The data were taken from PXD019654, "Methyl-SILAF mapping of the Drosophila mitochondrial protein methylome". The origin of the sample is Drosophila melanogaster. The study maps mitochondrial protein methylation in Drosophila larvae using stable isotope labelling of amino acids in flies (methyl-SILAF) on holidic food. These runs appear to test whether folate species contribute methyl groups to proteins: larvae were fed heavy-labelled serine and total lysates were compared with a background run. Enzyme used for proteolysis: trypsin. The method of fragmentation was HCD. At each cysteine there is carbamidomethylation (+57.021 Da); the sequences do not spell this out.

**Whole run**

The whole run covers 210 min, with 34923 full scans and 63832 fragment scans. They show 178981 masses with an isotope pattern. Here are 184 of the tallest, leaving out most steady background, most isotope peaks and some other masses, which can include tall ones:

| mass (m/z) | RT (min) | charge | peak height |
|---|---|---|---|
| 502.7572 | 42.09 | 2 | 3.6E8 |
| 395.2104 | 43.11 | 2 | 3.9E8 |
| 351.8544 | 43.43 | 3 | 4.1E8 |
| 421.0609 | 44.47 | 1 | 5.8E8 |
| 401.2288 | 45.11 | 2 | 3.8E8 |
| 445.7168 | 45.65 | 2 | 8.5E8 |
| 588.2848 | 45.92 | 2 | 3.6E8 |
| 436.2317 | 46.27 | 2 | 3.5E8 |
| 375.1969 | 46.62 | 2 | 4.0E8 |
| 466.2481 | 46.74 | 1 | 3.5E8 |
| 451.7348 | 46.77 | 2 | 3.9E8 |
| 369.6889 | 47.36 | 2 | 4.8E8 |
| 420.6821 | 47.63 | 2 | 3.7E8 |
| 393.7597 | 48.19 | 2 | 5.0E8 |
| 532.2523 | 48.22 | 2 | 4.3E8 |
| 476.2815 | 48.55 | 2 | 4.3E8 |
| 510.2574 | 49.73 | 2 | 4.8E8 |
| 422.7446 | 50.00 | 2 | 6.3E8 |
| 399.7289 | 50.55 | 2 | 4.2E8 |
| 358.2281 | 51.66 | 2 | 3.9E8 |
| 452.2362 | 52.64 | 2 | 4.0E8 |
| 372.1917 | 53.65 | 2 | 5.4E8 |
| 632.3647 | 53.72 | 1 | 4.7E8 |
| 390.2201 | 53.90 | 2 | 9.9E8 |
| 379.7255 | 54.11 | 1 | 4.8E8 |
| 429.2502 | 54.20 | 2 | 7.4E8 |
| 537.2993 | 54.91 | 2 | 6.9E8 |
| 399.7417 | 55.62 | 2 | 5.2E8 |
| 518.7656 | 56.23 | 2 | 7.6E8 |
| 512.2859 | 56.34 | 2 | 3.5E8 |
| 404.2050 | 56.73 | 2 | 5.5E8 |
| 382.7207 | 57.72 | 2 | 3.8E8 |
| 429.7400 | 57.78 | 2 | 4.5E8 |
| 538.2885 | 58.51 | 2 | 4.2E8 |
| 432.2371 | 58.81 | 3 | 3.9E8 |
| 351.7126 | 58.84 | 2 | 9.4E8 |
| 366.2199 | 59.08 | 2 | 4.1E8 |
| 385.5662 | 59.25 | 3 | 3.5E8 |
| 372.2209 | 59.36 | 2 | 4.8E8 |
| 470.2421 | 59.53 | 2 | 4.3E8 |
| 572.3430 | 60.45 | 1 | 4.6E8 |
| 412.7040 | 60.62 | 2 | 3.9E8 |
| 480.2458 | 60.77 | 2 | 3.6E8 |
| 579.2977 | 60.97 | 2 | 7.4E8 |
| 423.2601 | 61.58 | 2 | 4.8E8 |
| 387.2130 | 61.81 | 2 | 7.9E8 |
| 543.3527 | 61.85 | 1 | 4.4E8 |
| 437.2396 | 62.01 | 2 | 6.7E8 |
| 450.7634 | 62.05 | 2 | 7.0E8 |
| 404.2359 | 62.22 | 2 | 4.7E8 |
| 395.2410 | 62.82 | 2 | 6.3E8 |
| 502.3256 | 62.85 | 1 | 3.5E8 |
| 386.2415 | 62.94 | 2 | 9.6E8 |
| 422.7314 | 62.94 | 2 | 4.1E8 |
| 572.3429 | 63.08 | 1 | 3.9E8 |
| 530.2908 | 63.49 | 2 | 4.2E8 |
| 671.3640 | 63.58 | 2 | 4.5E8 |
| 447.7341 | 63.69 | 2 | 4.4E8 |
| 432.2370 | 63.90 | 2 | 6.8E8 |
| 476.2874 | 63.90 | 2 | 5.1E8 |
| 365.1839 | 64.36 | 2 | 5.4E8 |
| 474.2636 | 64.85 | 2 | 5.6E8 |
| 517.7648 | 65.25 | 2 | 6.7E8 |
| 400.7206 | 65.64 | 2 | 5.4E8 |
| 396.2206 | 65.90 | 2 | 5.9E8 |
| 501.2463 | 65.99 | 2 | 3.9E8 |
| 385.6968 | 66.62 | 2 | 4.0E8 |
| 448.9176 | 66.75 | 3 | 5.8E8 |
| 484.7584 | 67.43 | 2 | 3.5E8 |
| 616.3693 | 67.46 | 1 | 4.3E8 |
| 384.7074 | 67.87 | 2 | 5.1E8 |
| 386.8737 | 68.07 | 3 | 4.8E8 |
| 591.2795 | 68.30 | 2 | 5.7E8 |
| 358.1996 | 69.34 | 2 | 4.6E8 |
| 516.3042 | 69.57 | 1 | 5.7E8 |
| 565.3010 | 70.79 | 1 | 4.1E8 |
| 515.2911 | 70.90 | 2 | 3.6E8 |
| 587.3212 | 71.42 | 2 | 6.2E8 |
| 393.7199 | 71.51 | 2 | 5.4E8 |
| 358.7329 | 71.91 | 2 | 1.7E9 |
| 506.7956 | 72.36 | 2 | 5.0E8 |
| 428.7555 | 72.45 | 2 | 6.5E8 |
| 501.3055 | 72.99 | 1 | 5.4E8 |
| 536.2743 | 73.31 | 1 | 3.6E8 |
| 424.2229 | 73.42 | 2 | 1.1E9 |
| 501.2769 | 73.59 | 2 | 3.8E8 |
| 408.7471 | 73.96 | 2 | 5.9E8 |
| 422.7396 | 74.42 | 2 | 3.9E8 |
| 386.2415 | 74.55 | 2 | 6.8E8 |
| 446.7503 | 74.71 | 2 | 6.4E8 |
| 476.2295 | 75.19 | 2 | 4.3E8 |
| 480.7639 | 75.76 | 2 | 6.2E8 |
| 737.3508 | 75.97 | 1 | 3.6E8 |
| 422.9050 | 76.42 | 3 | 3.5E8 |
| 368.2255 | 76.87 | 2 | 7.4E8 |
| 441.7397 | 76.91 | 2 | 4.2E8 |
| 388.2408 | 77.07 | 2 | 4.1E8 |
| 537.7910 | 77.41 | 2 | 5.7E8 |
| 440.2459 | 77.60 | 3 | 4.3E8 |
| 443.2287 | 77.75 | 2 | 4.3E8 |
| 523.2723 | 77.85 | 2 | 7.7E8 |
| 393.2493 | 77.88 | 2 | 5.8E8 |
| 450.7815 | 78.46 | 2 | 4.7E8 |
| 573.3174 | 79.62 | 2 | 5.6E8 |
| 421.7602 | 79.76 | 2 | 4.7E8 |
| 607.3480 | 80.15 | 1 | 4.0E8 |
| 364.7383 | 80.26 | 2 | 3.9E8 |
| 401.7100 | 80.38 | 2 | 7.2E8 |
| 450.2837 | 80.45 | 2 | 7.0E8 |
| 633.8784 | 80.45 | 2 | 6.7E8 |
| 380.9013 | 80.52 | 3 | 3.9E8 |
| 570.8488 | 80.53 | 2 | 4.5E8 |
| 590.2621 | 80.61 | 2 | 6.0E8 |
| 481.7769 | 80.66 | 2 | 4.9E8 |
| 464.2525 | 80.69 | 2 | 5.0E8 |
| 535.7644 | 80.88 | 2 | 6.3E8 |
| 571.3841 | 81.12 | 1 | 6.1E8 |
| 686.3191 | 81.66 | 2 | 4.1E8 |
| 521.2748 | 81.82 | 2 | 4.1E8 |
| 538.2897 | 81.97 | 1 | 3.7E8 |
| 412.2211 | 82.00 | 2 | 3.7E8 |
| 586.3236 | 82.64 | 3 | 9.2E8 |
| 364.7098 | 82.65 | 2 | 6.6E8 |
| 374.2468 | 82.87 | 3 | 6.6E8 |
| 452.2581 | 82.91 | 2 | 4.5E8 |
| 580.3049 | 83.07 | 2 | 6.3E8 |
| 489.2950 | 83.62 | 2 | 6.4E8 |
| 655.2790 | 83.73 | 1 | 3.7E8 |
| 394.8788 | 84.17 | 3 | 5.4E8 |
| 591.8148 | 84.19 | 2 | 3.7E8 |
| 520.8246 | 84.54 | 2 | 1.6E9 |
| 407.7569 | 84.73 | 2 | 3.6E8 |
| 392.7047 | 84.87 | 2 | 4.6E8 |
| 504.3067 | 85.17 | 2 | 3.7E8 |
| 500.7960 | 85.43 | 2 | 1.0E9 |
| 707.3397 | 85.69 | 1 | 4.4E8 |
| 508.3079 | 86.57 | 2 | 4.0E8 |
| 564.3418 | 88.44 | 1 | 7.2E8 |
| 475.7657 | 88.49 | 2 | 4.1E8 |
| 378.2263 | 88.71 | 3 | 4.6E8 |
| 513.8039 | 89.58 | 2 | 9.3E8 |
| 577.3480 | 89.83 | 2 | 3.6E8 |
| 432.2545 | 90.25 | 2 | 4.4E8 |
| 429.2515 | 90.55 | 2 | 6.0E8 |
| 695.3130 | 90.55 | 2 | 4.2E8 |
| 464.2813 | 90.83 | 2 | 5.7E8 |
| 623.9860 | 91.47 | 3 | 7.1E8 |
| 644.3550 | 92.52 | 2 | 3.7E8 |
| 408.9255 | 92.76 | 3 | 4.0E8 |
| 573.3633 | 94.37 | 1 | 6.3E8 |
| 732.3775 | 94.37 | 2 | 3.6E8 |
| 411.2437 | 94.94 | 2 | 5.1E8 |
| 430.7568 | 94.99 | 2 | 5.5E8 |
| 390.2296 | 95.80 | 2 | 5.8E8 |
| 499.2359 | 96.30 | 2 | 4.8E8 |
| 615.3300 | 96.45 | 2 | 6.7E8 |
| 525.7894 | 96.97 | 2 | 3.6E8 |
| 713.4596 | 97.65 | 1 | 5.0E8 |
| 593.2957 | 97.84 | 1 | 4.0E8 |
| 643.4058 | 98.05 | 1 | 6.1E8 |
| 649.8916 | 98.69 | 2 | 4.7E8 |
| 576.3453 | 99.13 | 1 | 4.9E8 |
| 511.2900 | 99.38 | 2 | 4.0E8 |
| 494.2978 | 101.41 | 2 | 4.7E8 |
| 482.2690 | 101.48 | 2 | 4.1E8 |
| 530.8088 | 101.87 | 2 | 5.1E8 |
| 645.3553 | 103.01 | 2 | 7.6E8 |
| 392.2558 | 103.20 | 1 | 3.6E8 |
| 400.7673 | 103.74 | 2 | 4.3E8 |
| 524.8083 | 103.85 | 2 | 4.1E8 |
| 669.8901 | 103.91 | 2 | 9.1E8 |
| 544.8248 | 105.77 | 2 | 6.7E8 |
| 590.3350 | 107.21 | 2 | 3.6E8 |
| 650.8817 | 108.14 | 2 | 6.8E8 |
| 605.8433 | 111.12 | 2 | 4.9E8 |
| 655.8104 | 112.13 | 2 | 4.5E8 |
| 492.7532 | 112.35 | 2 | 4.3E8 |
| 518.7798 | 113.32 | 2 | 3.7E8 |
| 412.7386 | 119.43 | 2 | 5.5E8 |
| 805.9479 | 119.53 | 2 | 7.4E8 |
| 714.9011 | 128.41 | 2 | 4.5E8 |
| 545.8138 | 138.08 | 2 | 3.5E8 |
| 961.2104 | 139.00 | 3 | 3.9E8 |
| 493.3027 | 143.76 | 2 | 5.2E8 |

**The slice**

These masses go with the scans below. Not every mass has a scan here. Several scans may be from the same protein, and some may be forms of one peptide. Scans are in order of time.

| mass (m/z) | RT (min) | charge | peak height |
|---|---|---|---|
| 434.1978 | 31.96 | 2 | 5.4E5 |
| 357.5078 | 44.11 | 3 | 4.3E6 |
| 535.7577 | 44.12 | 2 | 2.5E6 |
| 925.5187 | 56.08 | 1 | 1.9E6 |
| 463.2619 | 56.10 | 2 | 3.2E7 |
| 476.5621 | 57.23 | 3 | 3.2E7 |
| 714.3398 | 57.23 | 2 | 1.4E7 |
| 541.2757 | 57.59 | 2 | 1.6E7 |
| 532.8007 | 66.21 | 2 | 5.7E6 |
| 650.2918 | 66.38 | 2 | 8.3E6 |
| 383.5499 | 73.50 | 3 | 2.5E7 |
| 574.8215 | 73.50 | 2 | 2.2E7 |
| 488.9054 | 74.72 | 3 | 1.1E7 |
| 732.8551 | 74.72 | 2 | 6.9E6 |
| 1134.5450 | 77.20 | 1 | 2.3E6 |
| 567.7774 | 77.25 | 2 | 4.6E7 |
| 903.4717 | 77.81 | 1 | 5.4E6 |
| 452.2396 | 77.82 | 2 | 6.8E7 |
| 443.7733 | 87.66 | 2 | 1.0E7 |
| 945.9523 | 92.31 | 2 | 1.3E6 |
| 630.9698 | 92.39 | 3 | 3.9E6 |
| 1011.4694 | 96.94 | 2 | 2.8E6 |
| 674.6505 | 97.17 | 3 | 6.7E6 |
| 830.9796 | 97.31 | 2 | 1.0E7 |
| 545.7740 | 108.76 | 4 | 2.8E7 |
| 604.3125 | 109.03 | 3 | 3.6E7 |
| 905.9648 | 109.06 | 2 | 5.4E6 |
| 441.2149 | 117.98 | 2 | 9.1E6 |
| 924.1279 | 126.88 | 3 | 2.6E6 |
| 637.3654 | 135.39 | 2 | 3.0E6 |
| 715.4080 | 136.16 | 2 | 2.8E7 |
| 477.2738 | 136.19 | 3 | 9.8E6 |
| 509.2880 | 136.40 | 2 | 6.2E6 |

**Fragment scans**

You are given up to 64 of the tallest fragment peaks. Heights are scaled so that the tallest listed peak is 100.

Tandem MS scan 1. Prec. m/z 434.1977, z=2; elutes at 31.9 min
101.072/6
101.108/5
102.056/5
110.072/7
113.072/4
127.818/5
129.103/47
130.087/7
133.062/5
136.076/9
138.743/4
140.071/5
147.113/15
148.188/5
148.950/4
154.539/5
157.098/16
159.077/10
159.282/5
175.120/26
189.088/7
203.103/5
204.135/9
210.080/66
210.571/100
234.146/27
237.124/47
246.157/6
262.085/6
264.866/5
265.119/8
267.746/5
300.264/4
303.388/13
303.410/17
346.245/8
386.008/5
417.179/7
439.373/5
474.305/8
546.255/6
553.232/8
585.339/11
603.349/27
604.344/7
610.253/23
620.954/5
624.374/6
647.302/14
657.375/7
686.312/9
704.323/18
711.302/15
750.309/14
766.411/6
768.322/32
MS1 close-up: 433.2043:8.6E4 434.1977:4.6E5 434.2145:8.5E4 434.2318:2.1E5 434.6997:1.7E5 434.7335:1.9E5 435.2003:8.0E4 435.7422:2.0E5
Candidate peptides:
#1 VGTGGM[Oxidation]DSK [99%]
From: Delta-1-pyrroline-5-carboxylate synthase (P5CS, Q9VNW6)
What each peak is: imm(K) (101.108) | a2 (129.103) | y1-NH3 (130.087) | y1 (147.113) | b2 (157.098) | y2 (234.146) | internal GGM[Oxidation] (262.085) | y6-CH4SO (546.255) | y5 (553.232) | y6 (610.253) | y7-CH4SO (647.302) | y8-CH4SO (704.323) | y7 (711.302) | y8-H2O (750.309) | y8 (768.322)

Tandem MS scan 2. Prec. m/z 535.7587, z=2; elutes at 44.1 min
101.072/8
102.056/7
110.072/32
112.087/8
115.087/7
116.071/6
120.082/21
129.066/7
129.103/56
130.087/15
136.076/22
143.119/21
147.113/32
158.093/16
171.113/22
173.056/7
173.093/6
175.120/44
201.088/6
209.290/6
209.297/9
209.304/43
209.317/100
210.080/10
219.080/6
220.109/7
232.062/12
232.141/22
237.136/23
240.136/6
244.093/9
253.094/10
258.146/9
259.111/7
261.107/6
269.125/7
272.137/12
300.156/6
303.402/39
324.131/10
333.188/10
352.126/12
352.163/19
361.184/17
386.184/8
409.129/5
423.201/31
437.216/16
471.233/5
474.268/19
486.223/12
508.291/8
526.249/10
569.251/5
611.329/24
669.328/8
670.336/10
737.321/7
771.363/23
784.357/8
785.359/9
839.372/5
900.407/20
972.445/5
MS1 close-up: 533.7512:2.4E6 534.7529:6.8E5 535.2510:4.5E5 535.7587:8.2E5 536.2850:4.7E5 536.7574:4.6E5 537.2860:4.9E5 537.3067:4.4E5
Candidate peptides:
#1 VAECHLEGR [99%]
From: Delta-1-pyrroline-5-carboxylate synthase (P5CS, Q9VNW6)
What each peak is: imm(E) (102.056) | imm(H) (110.072) | imm(R-NH3) (112.087) | a2 (143.119) | y1-NH3 (158.093) | b2 (171.113) | y1 (175.120) | y2 (232.141) | b3 (300.156) | y3 (361.184) | y6(2+) (386.184) | internal HLEG (437.216) | y4 (474.268) | y8(2+) (486.223) | y5 (611.329) | y6 (771.363) | b7 (839.372) | y7 (900.407)

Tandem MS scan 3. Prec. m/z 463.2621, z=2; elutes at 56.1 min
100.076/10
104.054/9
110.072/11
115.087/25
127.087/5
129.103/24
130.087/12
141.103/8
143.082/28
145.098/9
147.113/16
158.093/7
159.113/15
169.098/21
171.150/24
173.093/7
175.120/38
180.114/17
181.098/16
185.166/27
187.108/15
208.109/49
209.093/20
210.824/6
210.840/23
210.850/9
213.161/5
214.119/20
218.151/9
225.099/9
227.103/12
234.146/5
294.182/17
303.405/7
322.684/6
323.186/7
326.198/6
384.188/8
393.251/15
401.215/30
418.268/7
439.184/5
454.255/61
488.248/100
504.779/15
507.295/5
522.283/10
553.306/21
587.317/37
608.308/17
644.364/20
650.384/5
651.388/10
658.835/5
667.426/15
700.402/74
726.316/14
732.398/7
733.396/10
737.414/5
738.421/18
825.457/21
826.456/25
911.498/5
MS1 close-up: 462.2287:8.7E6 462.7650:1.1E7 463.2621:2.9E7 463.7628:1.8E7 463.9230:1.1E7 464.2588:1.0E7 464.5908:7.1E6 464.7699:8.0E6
Candidate peptides:
#1 QPLVSPER [99%]
From: Delta-1-pyrroline-5-carboxylate synthase (P5CS, Q9VNW6)
What each peak is: y1-NH3 (158.093) | y1 (175.120) | b2-H2O (208.109) | b2-NH3 (209.093) | y3-NH3 (384.188) | y3 (401.215) | p-H2O(2+) (454.255) | y4 (488.248) | b5-H2O (507.295) | y5 (587.317) | y6 (700.402) | b7-H2O (733.396)

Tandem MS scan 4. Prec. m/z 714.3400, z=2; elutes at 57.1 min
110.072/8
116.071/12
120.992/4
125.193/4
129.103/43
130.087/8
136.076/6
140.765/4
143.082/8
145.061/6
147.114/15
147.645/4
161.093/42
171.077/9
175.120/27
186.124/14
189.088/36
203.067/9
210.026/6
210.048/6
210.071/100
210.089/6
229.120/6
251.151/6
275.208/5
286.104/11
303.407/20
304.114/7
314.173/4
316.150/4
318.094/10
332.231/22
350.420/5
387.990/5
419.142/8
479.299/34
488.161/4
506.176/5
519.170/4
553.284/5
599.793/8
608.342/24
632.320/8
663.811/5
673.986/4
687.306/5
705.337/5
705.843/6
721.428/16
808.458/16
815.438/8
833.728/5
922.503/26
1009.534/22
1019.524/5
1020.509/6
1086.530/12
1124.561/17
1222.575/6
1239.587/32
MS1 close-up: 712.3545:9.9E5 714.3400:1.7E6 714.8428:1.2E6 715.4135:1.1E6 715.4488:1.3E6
Candidate peptides:
#1 TSDDSNSIEFGKK [99%]
From: Delta-1-pyrroline-5-carboxylate synthase (P5CS, Q9VNW6)
What each peak is: y1-H2O (129.103) | y1-NH3 (130.087) | y1 (147.114) | a2 (161.093) | b2-H2O (171.077) | internal GK (186.124) | b2 (189.088) | internal SD (203.067) | y2 (275.208) | b3-H2O (286.104) | b3 (304.114) | internal SDD (318.094) | y3 (332.231) | b4 (419.142) | y4 (479.299) | b5-H2O (488.161) | b5 (506.176) | y5 (608.342) | y12(2+) (663.811) | p-H2O(2+) (705.337) | p-H2O(2+) isotope (705.843) | y6 (721.428) | y7 (808.458) | y8 (922.503) | y9 (1009.534) | y10 (1124.561) | y11 (1239.587)

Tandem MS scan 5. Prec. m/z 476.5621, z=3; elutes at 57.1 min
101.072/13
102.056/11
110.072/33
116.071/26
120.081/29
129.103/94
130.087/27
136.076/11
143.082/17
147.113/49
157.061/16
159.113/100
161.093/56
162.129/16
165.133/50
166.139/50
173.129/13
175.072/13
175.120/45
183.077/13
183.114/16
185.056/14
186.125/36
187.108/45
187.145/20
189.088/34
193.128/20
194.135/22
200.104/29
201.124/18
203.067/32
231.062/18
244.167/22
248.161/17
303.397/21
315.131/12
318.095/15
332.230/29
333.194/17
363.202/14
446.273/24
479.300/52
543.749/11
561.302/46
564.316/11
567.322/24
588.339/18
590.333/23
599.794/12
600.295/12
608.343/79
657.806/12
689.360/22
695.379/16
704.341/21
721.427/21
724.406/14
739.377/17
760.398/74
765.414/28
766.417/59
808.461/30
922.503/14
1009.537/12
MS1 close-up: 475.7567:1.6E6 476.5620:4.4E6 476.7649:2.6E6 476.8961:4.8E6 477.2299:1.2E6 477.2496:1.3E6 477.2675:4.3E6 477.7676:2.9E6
The same neutral mass as scan 4, in a different charge state and at about the same time. The peaks in common include scan 4's y1, y3, y4, y5, y6, y7, y8 and y9.
Candidate peptides:
#1 TSDDSNSIEFGKK [99%]
From: Delta-1-pyrroline-5-carboxylate synthase (P5CS, Q9VNW6)
What each peak is: imm(E) (102.056) | imm(F) (120.081) | y1-H2O (129.103) | y1-NH3 (130.087) | y1 (147.113) | a2 (161.093) | b2 (189.088) | internal SDD (318.095) | y3 (332.230) | internal FGK (333.194) | y4 (479.300) | y5-H2O (590.333) | y5 (608.343) | y6 (721.427) | y7 (808.461) | y8 (922.503) | y9 (1009.537)

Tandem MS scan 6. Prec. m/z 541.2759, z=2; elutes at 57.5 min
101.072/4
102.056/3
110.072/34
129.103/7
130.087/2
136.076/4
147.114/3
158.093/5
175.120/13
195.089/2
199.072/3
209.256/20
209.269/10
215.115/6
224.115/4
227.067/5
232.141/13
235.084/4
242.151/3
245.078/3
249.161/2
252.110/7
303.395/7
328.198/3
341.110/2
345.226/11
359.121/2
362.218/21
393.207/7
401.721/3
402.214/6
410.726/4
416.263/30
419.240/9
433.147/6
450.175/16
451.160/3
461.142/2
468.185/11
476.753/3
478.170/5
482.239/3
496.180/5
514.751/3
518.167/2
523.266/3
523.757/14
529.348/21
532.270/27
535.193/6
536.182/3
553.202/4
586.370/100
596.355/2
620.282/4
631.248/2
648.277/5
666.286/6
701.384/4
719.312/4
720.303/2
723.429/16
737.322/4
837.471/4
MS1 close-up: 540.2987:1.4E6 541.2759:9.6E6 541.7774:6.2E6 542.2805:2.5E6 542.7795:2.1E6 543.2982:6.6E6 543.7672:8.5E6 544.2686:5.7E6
Candidate peptides:
#1 EDNHGLALGR [99%]
From: Delta-1-pyrroline-5-carboxylate synthase (P5CS, Q9VNW6)
What each peak is: a1 (102.056) | imm(H) (110.072) | y1-NH3 (158.093) | y1 (175.120) | internal HG (195.089) | y2-NH3 (215.115) | internal NH-CO (224.115) | b2-H2O (227.067) | y2 (232.141) | internal GLA (242.151) | b2 (245.078) | internal NH (252.110) | y3-NH3 (328.198) | b3-H2O (341.110) | y3 (345.226) | b3 (359.121) | y7(2+) (362.218) | y8-NH3(2+) (410.726) | y4 (416.263) | y8(2+) (419.240) | a4 (468.185) | y9(2+) (476.753) | b4-H2O (478.170) | b4 (496.180) | y5 (529.348) | p-H2O(2+) (532.270) | b5-H2O (535.193) | b5 (553.202) | y6 (586.370) | b6-H2O (648.277) | b6 (666.286) | b7-H2O (719.312) | b7-NH3 (720.303) | y7 (723.429) | b7 (737.322) | y8 (837.471)

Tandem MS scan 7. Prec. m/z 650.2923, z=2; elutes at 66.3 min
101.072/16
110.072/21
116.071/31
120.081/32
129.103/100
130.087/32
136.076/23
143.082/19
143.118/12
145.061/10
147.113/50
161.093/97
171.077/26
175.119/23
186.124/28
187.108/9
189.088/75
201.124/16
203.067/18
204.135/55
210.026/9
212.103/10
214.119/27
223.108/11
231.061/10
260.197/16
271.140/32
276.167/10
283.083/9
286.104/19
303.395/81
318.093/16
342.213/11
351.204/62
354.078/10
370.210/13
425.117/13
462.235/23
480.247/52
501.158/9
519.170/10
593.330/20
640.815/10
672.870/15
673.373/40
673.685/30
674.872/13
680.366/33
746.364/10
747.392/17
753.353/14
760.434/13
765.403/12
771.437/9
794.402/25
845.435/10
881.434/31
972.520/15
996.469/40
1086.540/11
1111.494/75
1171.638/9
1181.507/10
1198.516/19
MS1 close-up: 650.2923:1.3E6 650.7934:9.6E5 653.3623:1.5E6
Relative to scan 5, this peptide measures about 128.09 Da lighter. The peaks in common include that scan's b2 and y1. Moved by the same mass: that scan's y3 to 204.135 (y2 here), y4 to 351.204 (y3 here), y5 to 480.247 (y4 here), y6 to 593.330 (y5 here), y7 to 680.366 (y6 here).
Candidate peptides:
#1 TSDDSNSIEFGK [99%]
From: Delta-1-pyrroline-5-carboxylate synthase (P5CS, Q9VNW6)
What each peak is: imm(F) (120.081) | y1-H2O (129.103) | y1-NH3 (130.087) | y1 (147.113) | a2 (161.093) | b2-H2O (171.077) | y2-H2O (186.124) | y2-NH3 (187.108) | b2 (189.088) | internal SI (201.124) | internal SD (203.067) | y2 (204.135) | internal DD (231.061) | b3-H2O (286.104) | internal SDD (318.093) | y3 (351.204) | y4-H2O (462.235) | y4 (480.247) | y5 (593.330) | y6 (680.366) | y7 (794.402) | y8 (881.434) | y9 (996.469) | y10 (1111.494) | y11-NH3 (1181.507) | y11 (1198.516)

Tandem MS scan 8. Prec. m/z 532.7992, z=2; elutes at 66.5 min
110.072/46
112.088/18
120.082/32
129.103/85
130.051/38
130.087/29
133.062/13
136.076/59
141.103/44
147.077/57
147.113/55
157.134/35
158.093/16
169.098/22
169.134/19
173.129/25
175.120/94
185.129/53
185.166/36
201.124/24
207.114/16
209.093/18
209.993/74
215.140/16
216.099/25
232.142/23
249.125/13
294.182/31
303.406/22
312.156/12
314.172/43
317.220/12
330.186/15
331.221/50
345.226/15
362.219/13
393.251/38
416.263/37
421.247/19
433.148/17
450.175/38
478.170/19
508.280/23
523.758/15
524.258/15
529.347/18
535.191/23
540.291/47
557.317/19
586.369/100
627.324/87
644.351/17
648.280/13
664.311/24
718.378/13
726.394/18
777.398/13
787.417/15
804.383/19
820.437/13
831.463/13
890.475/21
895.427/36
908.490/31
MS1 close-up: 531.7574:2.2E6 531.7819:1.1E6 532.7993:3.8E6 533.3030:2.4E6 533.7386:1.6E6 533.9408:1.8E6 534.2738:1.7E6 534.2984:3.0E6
Candidate peptides:
#1 [Gln->pyro-Glu]-QPLVSPERR [70%]
From: Delta-1-pyrroline-5-carboxylate synthase (P5CS, Q9VNW6), if the peptide is right
What each peak is: imm(R-NH3) (112.088) | y1-NH3 (158.093) | y1 (175.120) | b2 (209.093) | a3 (294.182) | y2 (331.221) | a4 (393.251) | b4 (421.247) | b5 (508.280) | y4-NH3 (540.291) | y4 (557.317) | y5-NH3 (627.324) | y5 (644.351) | y6-NH3 (726.394) | b8 (890.475)

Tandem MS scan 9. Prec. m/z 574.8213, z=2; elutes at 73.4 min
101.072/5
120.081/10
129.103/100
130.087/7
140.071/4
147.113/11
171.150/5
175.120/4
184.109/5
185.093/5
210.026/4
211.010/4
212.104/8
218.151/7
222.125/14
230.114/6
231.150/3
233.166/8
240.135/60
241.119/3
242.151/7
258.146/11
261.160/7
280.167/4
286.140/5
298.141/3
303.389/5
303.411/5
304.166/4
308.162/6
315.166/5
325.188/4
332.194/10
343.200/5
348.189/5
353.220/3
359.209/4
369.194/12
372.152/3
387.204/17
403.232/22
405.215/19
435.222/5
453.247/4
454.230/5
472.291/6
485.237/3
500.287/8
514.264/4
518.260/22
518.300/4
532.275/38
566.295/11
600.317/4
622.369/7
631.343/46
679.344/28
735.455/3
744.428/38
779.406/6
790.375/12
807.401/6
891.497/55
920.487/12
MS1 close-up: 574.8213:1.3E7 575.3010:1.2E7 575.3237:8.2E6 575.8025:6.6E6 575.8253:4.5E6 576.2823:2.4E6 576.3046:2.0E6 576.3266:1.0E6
Candidate peptides:
#1 EKFILDANAK [99%]
From: Delta-1-pyrroline-5-carboxylate synthase (P5CS, Q9VNW6)
What each peak is: imm(F) (120.081) | y1-H2O (129.103) | y1-NH3 (130.087) | y1 (147.113) | y2 (218.151) | internal FI-CO (233.166) | b2-H2O (240.135) | b2-NH3 (241.119) | b2 (258.146) | internal FI (261.160) | y3-NH3 (315.166) | y3 (332.194) | internal DANA (372.152) | b3-H2O (387.204) | y4 (403.232) | b3 (405.215) | b4-H2O (500.287) | y5 (518.260) | b4 (518.300) | y6 (631.343) | y7 (744.428) | y8 (891.497)

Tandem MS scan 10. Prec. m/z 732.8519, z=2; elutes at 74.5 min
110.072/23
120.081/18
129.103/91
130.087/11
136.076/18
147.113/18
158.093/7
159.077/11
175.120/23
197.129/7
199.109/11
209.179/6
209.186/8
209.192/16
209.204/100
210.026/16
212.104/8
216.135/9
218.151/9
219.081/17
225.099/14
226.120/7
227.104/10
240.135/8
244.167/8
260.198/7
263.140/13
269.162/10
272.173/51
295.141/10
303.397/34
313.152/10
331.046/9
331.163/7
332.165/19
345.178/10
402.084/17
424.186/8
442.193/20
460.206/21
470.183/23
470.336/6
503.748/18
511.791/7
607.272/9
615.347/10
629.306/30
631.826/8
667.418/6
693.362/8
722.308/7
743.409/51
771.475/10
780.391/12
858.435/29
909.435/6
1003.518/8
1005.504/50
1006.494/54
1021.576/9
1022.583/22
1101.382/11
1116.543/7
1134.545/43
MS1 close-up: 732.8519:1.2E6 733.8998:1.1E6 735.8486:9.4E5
Candidate peptides:
#1 DSKEFDGATLEPR [99%]
From: Delta-1-pyrroline-5-carboxylate synthase (P5CS, Q9VNW6)
What each peak is: imm(F) (120.081) | y1-NH3 (158.093) | y1 (175.120) | y2 (272.173) | b3-H2O (313.152) | b3 (331.163) | internal SKE (345.178) | b4-H2O (442.193) | b4 (460.206) | b5 (607.272) | y5 (615.347) | y11(2+) (631.826) | b6 (722.308) | y7 (743.409) | y8 (858.435) | y9 (1005.504) | y10-H2O (1116.543) | y10 (1134.545)

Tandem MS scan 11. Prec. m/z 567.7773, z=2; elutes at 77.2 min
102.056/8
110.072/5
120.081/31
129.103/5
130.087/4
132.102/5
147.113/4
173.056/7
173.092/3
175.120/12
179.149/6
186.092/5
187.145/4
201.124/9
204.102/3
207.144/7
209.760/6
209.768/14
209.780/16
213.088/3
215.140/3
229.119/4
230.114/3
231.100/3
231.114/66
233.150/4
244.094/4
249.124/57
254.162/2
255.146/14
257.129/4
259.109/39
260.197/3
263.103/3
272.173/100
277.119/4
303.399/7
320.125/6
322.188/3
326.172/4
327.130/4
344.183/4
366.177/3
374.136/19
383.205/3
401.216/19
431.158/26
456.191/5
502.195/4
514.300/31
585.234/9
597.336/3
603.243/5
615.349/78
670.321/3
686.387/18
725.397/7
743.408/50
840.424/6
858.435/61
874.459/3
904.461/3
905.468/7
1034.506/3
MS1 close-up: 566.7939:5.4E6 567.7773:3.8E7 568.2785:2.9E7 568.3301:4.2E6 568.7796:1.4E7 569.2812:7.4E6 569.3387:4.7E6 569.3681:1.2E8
Against scan 10, the neutral mass is about 330.15 Da lighter. Recurring here: that scan's y1, y2, y5, y7 and y8. Shifted by that mass: scan 10's b5 to 277.119 (b2 here).
Candidate peptides:
#1 EFDGATLEPR [99%]
From: Delta-1-pyrroline-5-carboxylate synthase (P5CS, Q9VNW6)
What each peak is: a1 (102.056) | imm(F) (120.081) | internal DG (173.056) | internal AT (173.092) | y1 (175.120) | internal TL-CO (187.145) | internal TL (215.140) | internal GAT (230.114) | internal DGA (244.094) | a2 (249.124) | y2-H2O (254.162) | y2-NH3 (255.146) | b2-H2O (259.109) | internal FD (263.103) | y2 (272.173) | b2 (277.119) | internal FDG (320.125) | internal TLE-H2O (326.172) | internal TLE (344.183) | b3-H2O (374.136) | y3-H2O (383.205) | y3 (401.216) | b4-H2O (431.158) | b5-H2O (502.195) | y4 (514.300) | y5-H2O (597.336) | b6-H2O (603.243) | y5 (615.349) | y6 (686.387) | y7-H2O (725.397) | y7 (743.408) | y8-H2O (840.424) | y8 (858.435)

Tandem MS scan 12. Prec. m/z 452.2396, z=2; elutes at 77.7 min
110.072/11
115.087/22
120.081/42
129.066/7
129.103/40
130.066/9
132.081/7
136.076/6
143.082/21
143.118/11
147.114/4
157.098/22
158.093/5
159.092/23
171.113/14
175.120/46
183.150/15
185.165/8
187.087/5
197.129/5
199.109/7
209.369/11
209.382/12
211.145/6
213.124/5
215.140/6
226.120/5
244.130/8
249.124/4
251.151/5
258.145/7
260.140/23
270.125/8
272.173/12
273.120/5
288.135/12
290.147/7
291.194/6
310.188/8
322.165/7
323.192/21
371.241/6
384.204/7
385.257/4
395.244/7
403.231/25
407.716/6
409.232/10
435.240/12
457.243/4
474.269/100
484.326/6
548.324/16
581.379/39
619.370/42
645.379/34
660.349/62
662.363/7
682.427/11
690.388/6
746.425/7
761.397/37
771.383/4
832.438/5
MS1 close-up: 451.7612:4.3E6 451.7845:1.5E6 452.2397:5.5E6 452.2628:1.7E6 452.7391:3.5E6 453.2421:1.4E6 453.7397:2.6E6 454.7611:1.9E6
Candidate peptides:
#1 AATWALDR [99%]
From: Delta-1-pyrroline-5-carboxylate synthase (P5CS, Q9VNW6)
What each peak is: a2 (115.087) | b2 (143.082) | y1-NH3 (158.093) | imm(W) (159.092) | y1 (175.120) | b3-H2O (226.120) | b3 (244.130) | internal TW-CO (260.140) | internal TW-H2O (270.125) | y2-NH3 (273.120) | internal TW (288.135) | y2 (290.147) | y5-NH3(2+) (322.165) | y3 (403.231) | y7-H2O(2+) (407.716) | y4-NH3 (457.243) | y4 (474.269) | y5 (660.349) | y6 (761.397) | y7 (832.438)

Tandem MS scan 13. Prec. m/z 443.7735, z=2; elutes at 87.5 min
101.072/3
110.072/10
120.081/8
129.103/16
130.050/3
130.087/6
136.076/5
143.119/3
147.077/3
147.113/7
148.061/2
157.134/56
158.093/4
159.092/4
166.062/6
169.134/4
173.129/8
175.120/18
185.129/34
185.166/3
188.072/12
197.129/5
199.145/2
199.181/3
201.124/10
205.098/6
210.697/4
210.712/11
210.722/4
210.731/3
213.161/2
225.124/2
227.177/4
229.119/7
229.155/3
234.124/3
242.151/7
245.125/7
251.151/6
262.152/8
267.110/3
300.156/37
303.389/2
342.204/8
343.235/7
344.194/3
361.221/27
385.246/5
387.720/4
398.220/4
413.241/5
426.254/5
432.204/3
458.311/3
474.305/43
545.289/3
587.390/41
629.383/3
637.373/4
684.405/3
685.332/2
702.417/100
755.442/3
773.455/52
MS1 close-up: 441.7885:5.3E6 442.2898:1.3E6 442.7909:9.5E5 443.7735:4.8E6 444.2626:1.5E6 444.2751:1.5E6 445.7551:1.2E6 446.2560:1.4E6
Candidate peptides:
#1 LADLLVSR [99%]
From: Delta-1-pyrroline-5-carboxylate synthase (P5CS, Q9VNW6)
What each peak is: a2 (157.134) | y1-NH3 (158.093) | y1 (175.120) | b2 (185.129) | internal LV-CO (185.166) | internal LL-CO (199.181) | internal DL-CO (201.124) | internal LV (213.161) | internal LL (227.177) | internal DL (229.119) | y2-NH3 (245.125) | y2 (262.152) | b3 (300.156) | internal DLL (342.204) | y3-NH3 (344.194) | y3 (361.221) | a4 (385.246) | b4 (413.241) | y4 (474.305) | y5 (587.390) | y6-H2O (684.405) | y6 (702.417) | y7-H2O (755.442) | y7 (773.455)

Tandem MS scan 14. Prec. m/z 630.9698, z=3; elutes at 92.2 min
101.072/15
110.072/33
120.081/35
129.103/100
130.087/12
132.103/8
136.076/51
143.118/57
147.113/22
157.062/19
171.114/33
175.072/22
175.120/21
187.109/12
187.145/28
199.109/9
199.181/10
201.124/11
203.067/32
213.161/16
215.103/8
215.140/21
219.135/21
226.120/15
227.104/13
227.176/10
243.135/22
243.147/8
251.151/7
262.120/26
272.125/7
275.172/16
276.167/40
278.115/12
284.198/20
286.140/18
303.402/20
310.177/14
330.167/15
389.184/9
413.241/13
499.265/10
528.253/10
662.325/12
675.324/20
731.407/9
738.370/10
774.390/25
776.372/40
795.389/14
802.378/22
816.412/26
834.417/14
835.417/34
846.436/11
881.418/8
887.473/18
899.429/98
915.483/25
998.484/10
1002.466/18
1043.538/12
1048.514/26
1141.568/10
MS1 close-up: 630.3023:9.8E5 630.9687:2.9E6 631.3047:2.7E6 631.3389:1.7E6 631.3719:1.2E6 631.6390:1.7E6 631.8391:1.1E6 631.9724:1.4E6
Candidate peptides:
#1 SDVDGIYNKPPWEDGAK [90%]
From: Delta-1-pyrroline-5-carboxylate synthase (P5CS, Q9VNW6)
What each peak is: y1-H2O (129.103) | y1-NH3 (130.087) | imm(Y) (136.076) | y1 (147.113) | a2 (175.072) | y2-NH3 (201.124) | b2 (203.067) | internal VDG (272.125) | y3 (275.172) | internal DGI (286.140) | y14(2+) (795.389) | y7 (802.378) | y8-H2O (881.418) | y8 (899.429) | y10 (1141.568)

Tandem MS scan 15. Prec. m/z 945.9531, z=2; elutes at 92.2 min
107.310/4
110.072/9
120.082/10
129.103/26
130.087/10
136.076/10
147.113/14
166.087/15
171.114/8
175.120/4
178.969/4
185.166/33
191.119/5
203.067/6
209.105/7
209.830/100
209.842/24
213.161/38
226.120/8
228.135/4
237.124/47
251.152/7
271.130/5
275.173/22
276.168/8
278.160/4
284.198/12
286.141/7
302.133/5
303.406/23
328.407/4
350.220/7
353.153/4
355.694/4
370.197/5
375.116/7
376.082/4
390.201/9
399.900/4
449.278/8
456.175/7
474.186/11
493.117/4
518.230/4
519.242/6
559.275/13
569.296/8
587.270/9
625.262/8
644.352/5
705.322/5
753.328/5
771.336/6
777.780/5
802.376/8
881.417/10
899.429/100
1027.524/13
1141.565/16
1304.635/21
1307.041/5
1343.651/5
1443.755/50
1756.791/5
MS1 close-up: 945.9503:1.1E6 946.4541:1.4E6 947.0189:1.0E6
The same neutral mass as scan 14, at another charge and at about the same time. The peaks in common include that scan's b2, y1, y3, y7, y8 and y10.
Candidate peptides:
#1 SDVDGIYNKPPWEDGAK [99%]
From: Delta-1-pyrroline-5-carboxylate synthase (P5CS, Q9VNW6)
What each peak is: y1-H2O (129.103) | y1-NH3 (130.087) | imm(Y) (136.076) | y1 (147.113) | b2 (203.067) | y3 (275.173) | internal DGI (286.141) | b3 (302.133) | y4 (390.201) | b5-H2O (456.175) | b5 (474.186) | y5 (519.242) | a6 (559.275) | b6 (587.270) | internal PPWED (625.262) | y6 (705.322) | y7 (802.376) | y8-H2O (881.417) | y8 (899.429) | y9 (1027.524) | y10 (1141.565) | y11 (1304.635)

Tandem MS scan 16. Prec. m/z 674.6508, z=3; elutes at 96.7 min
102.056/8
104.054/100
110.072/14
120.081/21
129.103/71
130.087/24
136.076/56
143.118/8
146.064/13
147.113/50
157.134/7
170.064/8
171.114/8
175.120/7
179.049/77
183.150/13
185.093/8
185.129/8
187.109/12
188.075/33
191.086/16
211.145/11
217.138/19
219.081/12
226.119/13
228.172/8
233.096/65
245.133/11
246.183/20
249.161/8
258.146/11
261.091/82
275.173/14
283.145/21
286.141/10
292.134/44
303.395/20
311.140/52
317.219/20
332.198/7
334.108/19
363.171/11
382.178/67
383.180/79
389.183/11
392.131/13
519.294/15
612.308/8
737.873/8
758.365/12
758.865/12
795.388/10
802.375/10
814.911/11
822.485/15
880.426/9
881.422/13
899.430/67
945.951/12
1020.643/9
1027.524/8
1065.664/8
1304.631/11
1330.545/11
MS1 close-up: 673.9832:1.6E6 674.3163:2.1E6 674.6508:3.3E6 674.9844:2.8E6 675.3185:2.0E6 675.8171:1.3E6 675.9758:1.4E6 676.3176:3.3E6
Against scan 15, this peptide measures about 131.04 Da heavier. Recurring here: that scan's y1, y3, y7, y8, y9 and y11. Shifted by that mass: that scan's b2 to 334.108 (b3 here).
Candidate peptides:
#1 MSDVDGIYNKPPWEDGAK [99%]
From: Delta-1-pyrroline-5-carboxylate synthase (P5CS, Q9VNW6)
What each peak is: imm(E) (102.056) | imm(M) (104.054) | y1-H2O (129.103) | y1-NH3 (130.087) | imm(Y) (136.076) | y1 (147.113) | a2 (191.086) | b2 (219.081) | y3-NH3 (258.146) | y3 (275.173) | internal DGI (286.141) | b3 (334.108) | internal IYNK (519.294) | y13(2+) (737.873) | y14(2+) (795.388) | y7 (802.375) | y8-H2O (881.422) | y8 (899.430) | y17(2+) (945.951) | y9 (1027.524) | y11 (1304.631)

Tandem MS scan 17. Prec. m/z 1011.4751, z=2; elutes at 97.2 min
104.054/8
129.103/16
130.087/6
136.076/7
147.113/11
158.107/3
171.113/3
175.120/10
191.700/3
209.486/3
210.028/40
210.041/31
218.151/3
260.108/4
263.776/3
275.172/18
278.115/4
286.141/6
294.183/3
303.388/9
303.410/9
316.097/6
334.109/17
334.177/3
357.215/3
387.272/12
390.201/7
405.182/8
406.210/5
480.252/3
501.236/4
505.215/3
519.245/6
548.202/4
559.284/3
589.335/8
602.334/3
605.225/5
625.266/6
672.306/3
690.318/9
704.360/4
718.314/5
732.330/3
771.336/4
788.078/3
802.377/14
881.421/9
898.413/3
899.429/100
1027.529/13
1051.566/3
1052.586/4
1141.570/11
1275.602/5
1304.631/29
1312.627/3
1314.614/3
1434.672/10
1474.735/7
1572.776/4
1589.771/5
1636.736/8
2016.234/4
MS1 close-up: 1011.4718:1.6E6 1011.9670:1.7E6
The same neutral mass as scan 16, in a different charge state. Shared peaks include scan 16's b3, y1, y3, y7, y8, y9 and y11.
Candidate peptides:
#1 MSDVDGIYNKPPWEDGAK [99%]
From: Delta-1-pyrroline-5-carboxylate synthase (P5CS, Q9VNW6)
What each peak is: imm(M) (104.054) | y1-H2O (129.103) | y1-NH3 (130.087) | imm(Y) (136.076) | y1 (147.113) | internal GI (171.113) | y2 (218.151) | y3 (275.172) | internal YN (278.115) | internal DGI (286.141) | b3-H2O (316.097) | b3 (334.109) | internal GIY (334.177) | y4 (390.201) | internal YNK (406.210) | y5-H2O (501.236) | y5 (519.245) | b5 (548.202) | b6 (605.225) | internal PPWED (625.266) | a7 (690.318) | b7 (718.314) | y7 (802.377) | y8-H2O (881.421) | y8 (899.429) | y9 (1027.529) | y10 (1141.570) | y11 (1304.631) | y13 (1474.735) | y14 (1589.771)

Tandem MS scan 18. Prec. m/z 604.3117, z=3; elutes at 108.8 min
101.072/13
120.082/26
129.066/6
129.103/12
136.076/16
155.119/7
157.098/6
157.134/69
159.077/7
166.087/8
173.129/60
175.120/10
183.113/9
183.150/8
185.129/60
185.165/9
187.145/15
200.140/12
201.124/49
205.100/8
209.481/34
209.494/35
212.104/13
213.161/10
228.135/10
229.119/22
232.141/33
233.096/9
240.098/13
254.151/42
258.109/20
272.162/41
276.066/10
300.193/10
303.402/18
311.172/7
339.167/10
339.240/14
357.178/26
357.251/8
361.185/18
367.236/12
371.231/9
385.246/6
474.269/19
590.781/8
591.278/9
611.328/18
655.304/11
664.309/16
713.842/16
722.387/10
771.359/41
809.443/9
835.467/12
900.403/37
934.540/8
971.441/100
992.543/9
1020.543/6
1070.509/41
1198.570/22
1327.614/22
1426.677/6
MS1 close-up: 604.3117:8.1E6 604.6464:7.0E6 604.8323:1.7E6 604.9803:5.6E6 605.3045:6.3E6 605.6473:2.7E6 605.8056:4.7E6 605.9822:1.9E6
Against scan 2, this peptide measures about 740.41 Da heavier. The peaks in common include scan 2's y1, y2, y3, y4, y5, y6 and y7.
Candidate peptides:
#1 LASIVEQVAECHLEGR [99%]
From: Delta-1-pyrroline-5-carboxylate synthase (P5CS, Q9VNW6)
What each peak is: imm(Q) (101.072) | a2 (157.134) | internal AS (159.077) | internal SI-CO (173.129) | y1 (175.120) | internal SI-H2O (183.113) | b2 (185.129) | internal IV-CO (185.165) | internal QV-CO (200.140) | internal SI (201.124) | internal IV (213.161) | internal QV (228.135) | internal VE (229.119) | y2 (232.141) | internal EQ-H2O (240.098) | b3-H2O (254.151) | internal EQ (258.109) | b3 (272.162) | internal SIV (300.193) | internal VEQ-H2O (339.167) | internal VEQ (357.178) | a4 (357.251) | y3 (361.185) | b4-H2O (367.236) | internal ASIV (371.231) | b4 (385.246) | y4 (474.269) | y10-H2O(2+) (590.781) | y10-NH3(2+) (591.278) | y5 (611.328) | y11-H2O(2+) (655.304) | y11(2+) (664.309) | y12(2+) (713.842) | y6 (771.359) | y7 (900.403) | y8 (971.441) | y9 (1070.509) | y10 (1198.570) | y11 (1327.614) | y12 (1426.677)

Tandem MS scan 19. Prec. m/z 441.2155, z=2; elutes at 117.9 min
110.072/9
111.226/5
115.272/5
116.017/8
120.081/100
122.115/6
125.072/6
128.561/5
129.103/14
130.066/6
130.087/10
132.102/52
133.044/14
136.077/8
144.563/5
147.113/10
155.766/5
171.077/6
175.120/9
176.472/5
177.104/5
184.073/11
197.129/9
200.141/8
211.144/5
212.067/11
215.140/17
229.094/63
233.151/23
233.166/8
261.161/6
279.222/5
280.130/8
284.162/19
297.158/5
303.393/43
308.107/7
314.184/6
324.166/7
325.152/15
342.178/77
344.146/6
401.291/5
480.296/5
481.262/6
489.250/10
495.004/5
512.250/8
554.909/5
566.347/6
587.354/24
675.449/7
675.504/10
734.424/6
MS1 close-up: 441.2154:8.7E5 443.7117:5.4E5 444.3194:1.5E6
Candidate peptides:
#1 NNLFCTL [98%]
From: Delta-1-pyrroline-5-carboxylate synthase (P5CS, Q9VNW6)
What each peak is: imm(F) (120.081) | y1 (132.102) | imm(C(cam)) (133.044) | b2-NH3 (212.067) | y2-H2O (215.140) | b2 (229.094) | y2 (233.151) | internal LF-CO (233.166) | internal LF (261.161) | internal FC (308.107) | a3 (314.184) | b3-H2O (324.166) | b3-NH3 (325.152) | b3 (342.178) | b4 (489.250)

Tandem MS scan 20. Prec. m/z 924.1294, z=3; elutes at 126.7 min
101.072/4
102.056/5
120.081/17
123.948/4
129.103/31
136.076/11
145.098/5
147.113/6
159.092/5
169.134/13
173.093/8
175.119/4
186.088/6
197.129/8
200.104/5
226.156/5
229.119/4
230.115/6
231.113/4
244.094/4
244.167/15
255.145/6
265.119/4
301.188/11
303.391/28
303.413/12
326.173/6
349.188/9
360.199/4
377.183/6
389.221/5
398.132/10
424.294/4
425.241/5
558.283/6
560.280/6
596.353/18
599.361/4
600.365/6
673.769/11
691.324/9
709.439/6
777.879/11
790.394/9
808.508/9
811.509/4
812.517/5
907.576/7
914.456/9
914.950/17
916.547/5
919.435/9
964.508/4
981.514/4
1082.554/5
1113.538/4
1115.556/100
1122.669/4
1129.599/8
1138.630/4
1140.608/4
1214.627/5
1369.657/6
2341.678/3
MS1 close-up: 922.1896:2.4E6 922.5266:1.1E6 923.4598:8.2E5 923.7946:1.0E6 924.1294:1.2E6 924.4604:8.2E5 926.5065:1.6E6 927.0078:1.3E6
Candidate peptides:
#1 KVGTFFTEATESANAVPVEVMAENAR with an M+2 precursor [90%]
From: Delta-1-pyrroline-5-carboxylate synthase (P5CS, Q9VNW6)
What each peak is: imm(E) (102.056) | imm(F) (120.081) | y1 (175.119) | internal PVE (326.173) | y3 (360.199) | internal VPVE (425.241) | y10(2+) (558.283) | y5 (560.280) | y6 (691.324) | b15(2+) (777.879) | y7 (790.394) | y8 (919.435) | b9 (981.514) | b10 (1082.554) | y10 (1115.556) | y11 (1214.627) | b13 (1369.657)

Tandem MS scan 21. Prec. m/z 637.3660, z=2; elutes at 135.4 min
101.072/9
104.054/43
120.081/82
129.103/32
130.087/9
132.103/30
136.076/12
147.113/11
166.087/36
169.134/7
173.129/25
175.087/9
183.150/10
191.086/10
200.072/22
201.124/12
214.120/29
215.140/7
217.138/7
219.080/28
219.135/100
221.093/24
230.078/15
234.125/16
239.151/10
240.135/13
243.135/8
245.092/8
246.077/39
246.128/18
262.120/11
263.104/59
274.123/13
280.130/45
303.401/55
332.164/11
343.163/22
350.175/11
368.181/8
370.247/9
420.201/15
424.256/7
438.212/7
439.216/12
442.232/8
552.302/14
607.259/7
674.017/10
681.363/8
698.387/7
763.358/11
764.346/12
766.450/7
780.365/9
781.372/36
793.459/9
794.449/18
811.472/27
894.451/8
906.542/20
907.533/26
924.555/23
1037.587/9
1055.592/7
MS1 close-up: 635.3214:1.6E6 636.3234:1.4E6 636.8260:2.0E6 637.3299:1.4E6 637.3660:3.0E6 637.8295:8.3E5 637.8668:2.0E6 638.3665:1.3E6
Candidate peptides:
#1 QKLAQELLMSL [99%]
From: Delta-1-pyrroline-5-carboxylate synthase (P5CS, Q9VNW6)
What each peak is: a1 (101.072) | imm(M) (104.054) | y1 (132.103) | y2-H2O (201.124) | y2 (219.135) | b2-H2O (239.151) | b2-NH3 (240.135) | y3-H2O (332.164) | y3 (350.175) | b3 (370.247) | b4-NH3 (424.256) | internal LAQE (442.232) | b6-NH3 (681.363) | b6 (698.387) | b7-H2O (793.459) | b7-NH3 (794.449) | b7 (811.472) | b8-H2O (906.542) | b8-NH3 (907.533) | b8 (924.555) | b9-H2O (1037.587) | b9 (1055.592)

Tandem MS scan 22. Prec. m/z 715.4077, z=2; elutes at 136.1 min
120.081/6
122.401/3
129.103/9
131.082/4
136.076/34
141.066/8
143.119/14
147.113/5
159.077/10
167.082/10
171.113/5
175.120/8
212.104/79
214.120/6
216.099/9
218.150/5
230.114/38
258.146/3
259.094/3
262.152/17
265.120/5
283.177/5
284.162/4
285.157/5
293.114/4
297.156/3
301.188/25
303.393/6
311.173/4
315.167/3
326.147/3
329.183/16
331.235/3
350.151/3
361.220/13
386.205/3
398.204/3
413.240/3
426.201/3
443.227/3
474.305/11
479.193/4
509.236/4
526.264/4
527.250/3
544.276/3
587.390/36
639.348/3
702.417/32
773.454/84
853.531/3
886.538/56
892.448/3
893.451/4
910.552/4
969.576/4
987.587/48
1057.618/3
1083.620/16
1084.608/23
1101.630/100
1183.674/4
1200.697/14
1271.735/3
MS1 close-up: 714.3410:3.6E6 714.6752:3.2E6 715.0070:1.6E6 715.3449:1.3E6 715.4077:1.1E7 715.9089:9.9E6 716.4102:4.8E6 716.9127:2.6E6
Relative to scan 13, the neutral mass is about 543.27 Da heavier. The peaks in common include scan 13's y1, y2, y3, y4, y5, y6 and y7.
Candidate peptides:
#1 ASAVNTLADLLVSR [99%]
From: Delta-1-pyrroline-5-carboxylate synthase (P5CS, Q9VNW6)
What each peak is: a2 (131.082) | b2-H2O (141.066) | internal AV-CO (143.119) | b2 (159.077) | internal AV (171.113) | y1 (175.120) | b3-H2O (212.104) | internal VN (214.120) | internal NT (216.099) | b3 (230.114) | internal SAV (258.146) | y2 (262.152) | internal AVN (285.157) | internal VNT-H2O (297.156) | a4 (301.188) | b4-H2O (311.173) | internal VNT (315.167) | b4 (329.183) | y3 (361.220) | internal AVNT (386.205) | internal LADL (413.240) | b5-NH3 (426.201) | b5 (443.227) | y4 (474.305) | b6-H2O (526.264) | b6-NH3 (527.250) | b6 (544.276) | y5 (587.390) | b7-H2O (639.348) | y6 (702.417) | y7 (773.454) | y8 (886.538) | y9-H2O (969.576) | y9 (987.587) | y10-H2O (1083.620) | y10-NH3 (1084.608) | y10 (1101.630) | y11-NH3 (1183.674) | y11 (1200.697) | y12 (1271.735)

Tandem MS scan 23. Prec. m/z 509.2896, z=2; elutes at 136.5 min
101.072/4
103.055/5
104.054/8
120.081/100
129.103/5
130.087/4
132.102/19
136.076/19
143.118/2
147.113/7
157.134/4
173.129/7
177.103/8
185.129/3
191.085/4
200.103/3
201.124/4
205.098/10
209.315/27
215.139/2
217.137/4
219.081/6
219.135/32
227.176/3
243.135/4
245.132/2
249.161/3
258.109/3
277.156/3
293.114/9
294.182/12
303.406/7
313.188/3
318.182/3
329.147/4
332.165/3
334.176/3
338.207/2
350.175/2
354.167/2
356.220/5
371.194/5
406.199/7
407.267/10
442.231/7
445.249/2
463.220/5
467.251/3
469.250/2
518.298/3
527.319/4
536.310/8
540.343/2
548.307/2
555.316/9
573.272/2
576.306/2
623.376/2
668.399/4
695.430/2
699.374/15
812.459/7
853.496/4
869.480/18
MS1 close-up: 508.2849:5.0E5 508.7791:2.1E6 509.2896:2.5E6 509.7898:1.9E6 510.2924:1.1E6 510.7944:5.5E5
Relative to scan 21, the neutral mass is about 256.15 Da lighter. Recurring here: that scan's y1, y2 and y3. Moved by the same mass: that scan's b6 to 442.231 (b4 here), b7 to 555.316 (b5 here), b8 to 668.399 (b6 here).
Candidate peptides:
#1 LAQELLMSL [99%]
From: Delta-1-pyrroline-5-carboxylate synthase (P5CS, Q9VNW6)
What each peak is: imm(Q) (101.072) | imm(M) (104.054) | y1 (132.102) | a2 (157.134) | b2 (185.129) | y2-H2O (201.124) | y2 (219.135) | b3 (313.188) | internal AQE (329.147) | y3-H2O (332.165) | internal ELL-H2O (338.207) | y3 (350.175) | internal ELL (356.220) | internal QEL (371.194) | b4 (442.231) | y4-H2O (445.249) | a5 (527.319) | b5 (555.316) | b6 (668.399)

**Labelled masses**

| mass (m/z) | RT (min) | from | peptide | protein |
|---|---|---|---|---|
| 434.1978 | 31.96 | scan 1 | VGTGGM[Oxidation]DSK | P5CS |
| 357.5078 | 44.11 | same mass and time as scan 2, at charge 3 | VAECHLEGR | P5CS |
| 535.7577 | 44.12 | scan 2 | VAECHLEGR | P5CS |
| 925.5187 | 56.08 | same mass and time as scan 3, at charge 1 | QPLVSPER | P5CS |
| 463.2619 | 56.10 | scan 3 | QPLVSPER | P5CS |
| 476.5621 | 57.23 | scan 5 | TSDDSNSIEFGKK | P5CS |
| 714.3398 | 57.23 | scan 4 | TSDDSNSIEFGKK | P5CS |
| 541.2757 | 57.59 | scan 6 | EDNHGLALGR | P5CS |
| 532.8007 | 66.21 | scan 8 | [Gln->pyro-Glu]-QPLVSPERR (uncertain) | P5CS, if the peptide is right |
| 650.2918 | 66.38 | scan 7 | TSDDSNSIEFGK | P5CS |
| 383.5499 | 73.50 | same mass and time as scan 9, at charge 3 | EKFILDANAK | P5CS |
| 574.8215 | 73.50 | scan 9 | EKFILDANAK | P5CS |
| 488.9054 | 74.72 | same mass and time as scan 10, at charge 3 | DSKEFDGATLEPR | P5CS |
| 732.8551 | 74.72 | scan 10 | DSKEFDGATLEPR | P5CS |
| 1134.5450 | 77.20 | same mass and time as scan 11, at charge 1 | EFDGATLEPR | P5CS |
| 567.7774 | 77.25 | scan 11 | EFDGATLEPR | P5CS |
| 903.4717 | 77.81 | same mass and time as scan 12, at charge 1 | AATWALDR | P5CS |
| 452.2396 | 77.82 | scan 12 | AATWALDR | P5CS |
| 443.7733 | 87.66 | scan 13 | LADLLVSR | P5CS |
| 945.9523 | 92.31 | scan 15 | SDVDGIYNKPPWEDGAK | P5CS |
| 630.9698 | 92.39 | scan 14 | SDVDGIYNKPPWEDGAK | P5CS |
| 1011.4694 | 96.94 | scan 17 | MSDVDGIYNKPPWEDGAK | P5CS |
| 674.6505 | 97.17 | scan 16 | MSDVDGIYNKPPWEDGAK | P5CS |
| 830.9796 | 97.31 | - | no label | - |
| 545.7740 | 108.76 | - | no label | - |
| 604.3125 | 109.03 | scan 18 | LASIVEQVAECHLEGR | P5CS |
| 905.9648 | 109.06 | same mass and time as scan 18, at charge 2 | LASIVEQVAECHLEGR | P5CS |
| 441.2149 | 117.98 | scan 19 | NNLFCTL | P5CS |
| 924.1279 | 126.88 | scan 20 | KVGTFFTEATESANAVPVEVMAENAR with an M+2 precursor | P5CS |
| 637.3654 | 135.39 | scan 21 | QKLAQELLMSL | P5CS |
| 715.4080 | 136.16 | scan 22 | ASAVNTLADLLVSR | P5CS |
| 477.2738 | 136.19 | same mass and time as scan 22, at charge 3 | ASAVNTLADLLVSR | P5CS |
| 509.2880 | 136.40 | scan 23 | LAQELLMSL | P5CS |

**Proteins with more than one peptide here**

- Scans 1, 2, 3, 4, 5, 6, 7, 9, 10, 11, 12, 13, 14, 15, 16, 17, 18, 19, 20, 21, 22 and 23: 19 peptides of Delta-1-pyrroline-5-carboxylate synthase (P5CS, Q9VNW6). These scans cover residues 31-38, 71-96, 111-121, 131-143, 185-191, 252-269, 275-287, 290-298, 301-308, 331-356 and 371-394 of its 776 residues. Scan 8 may belong here too.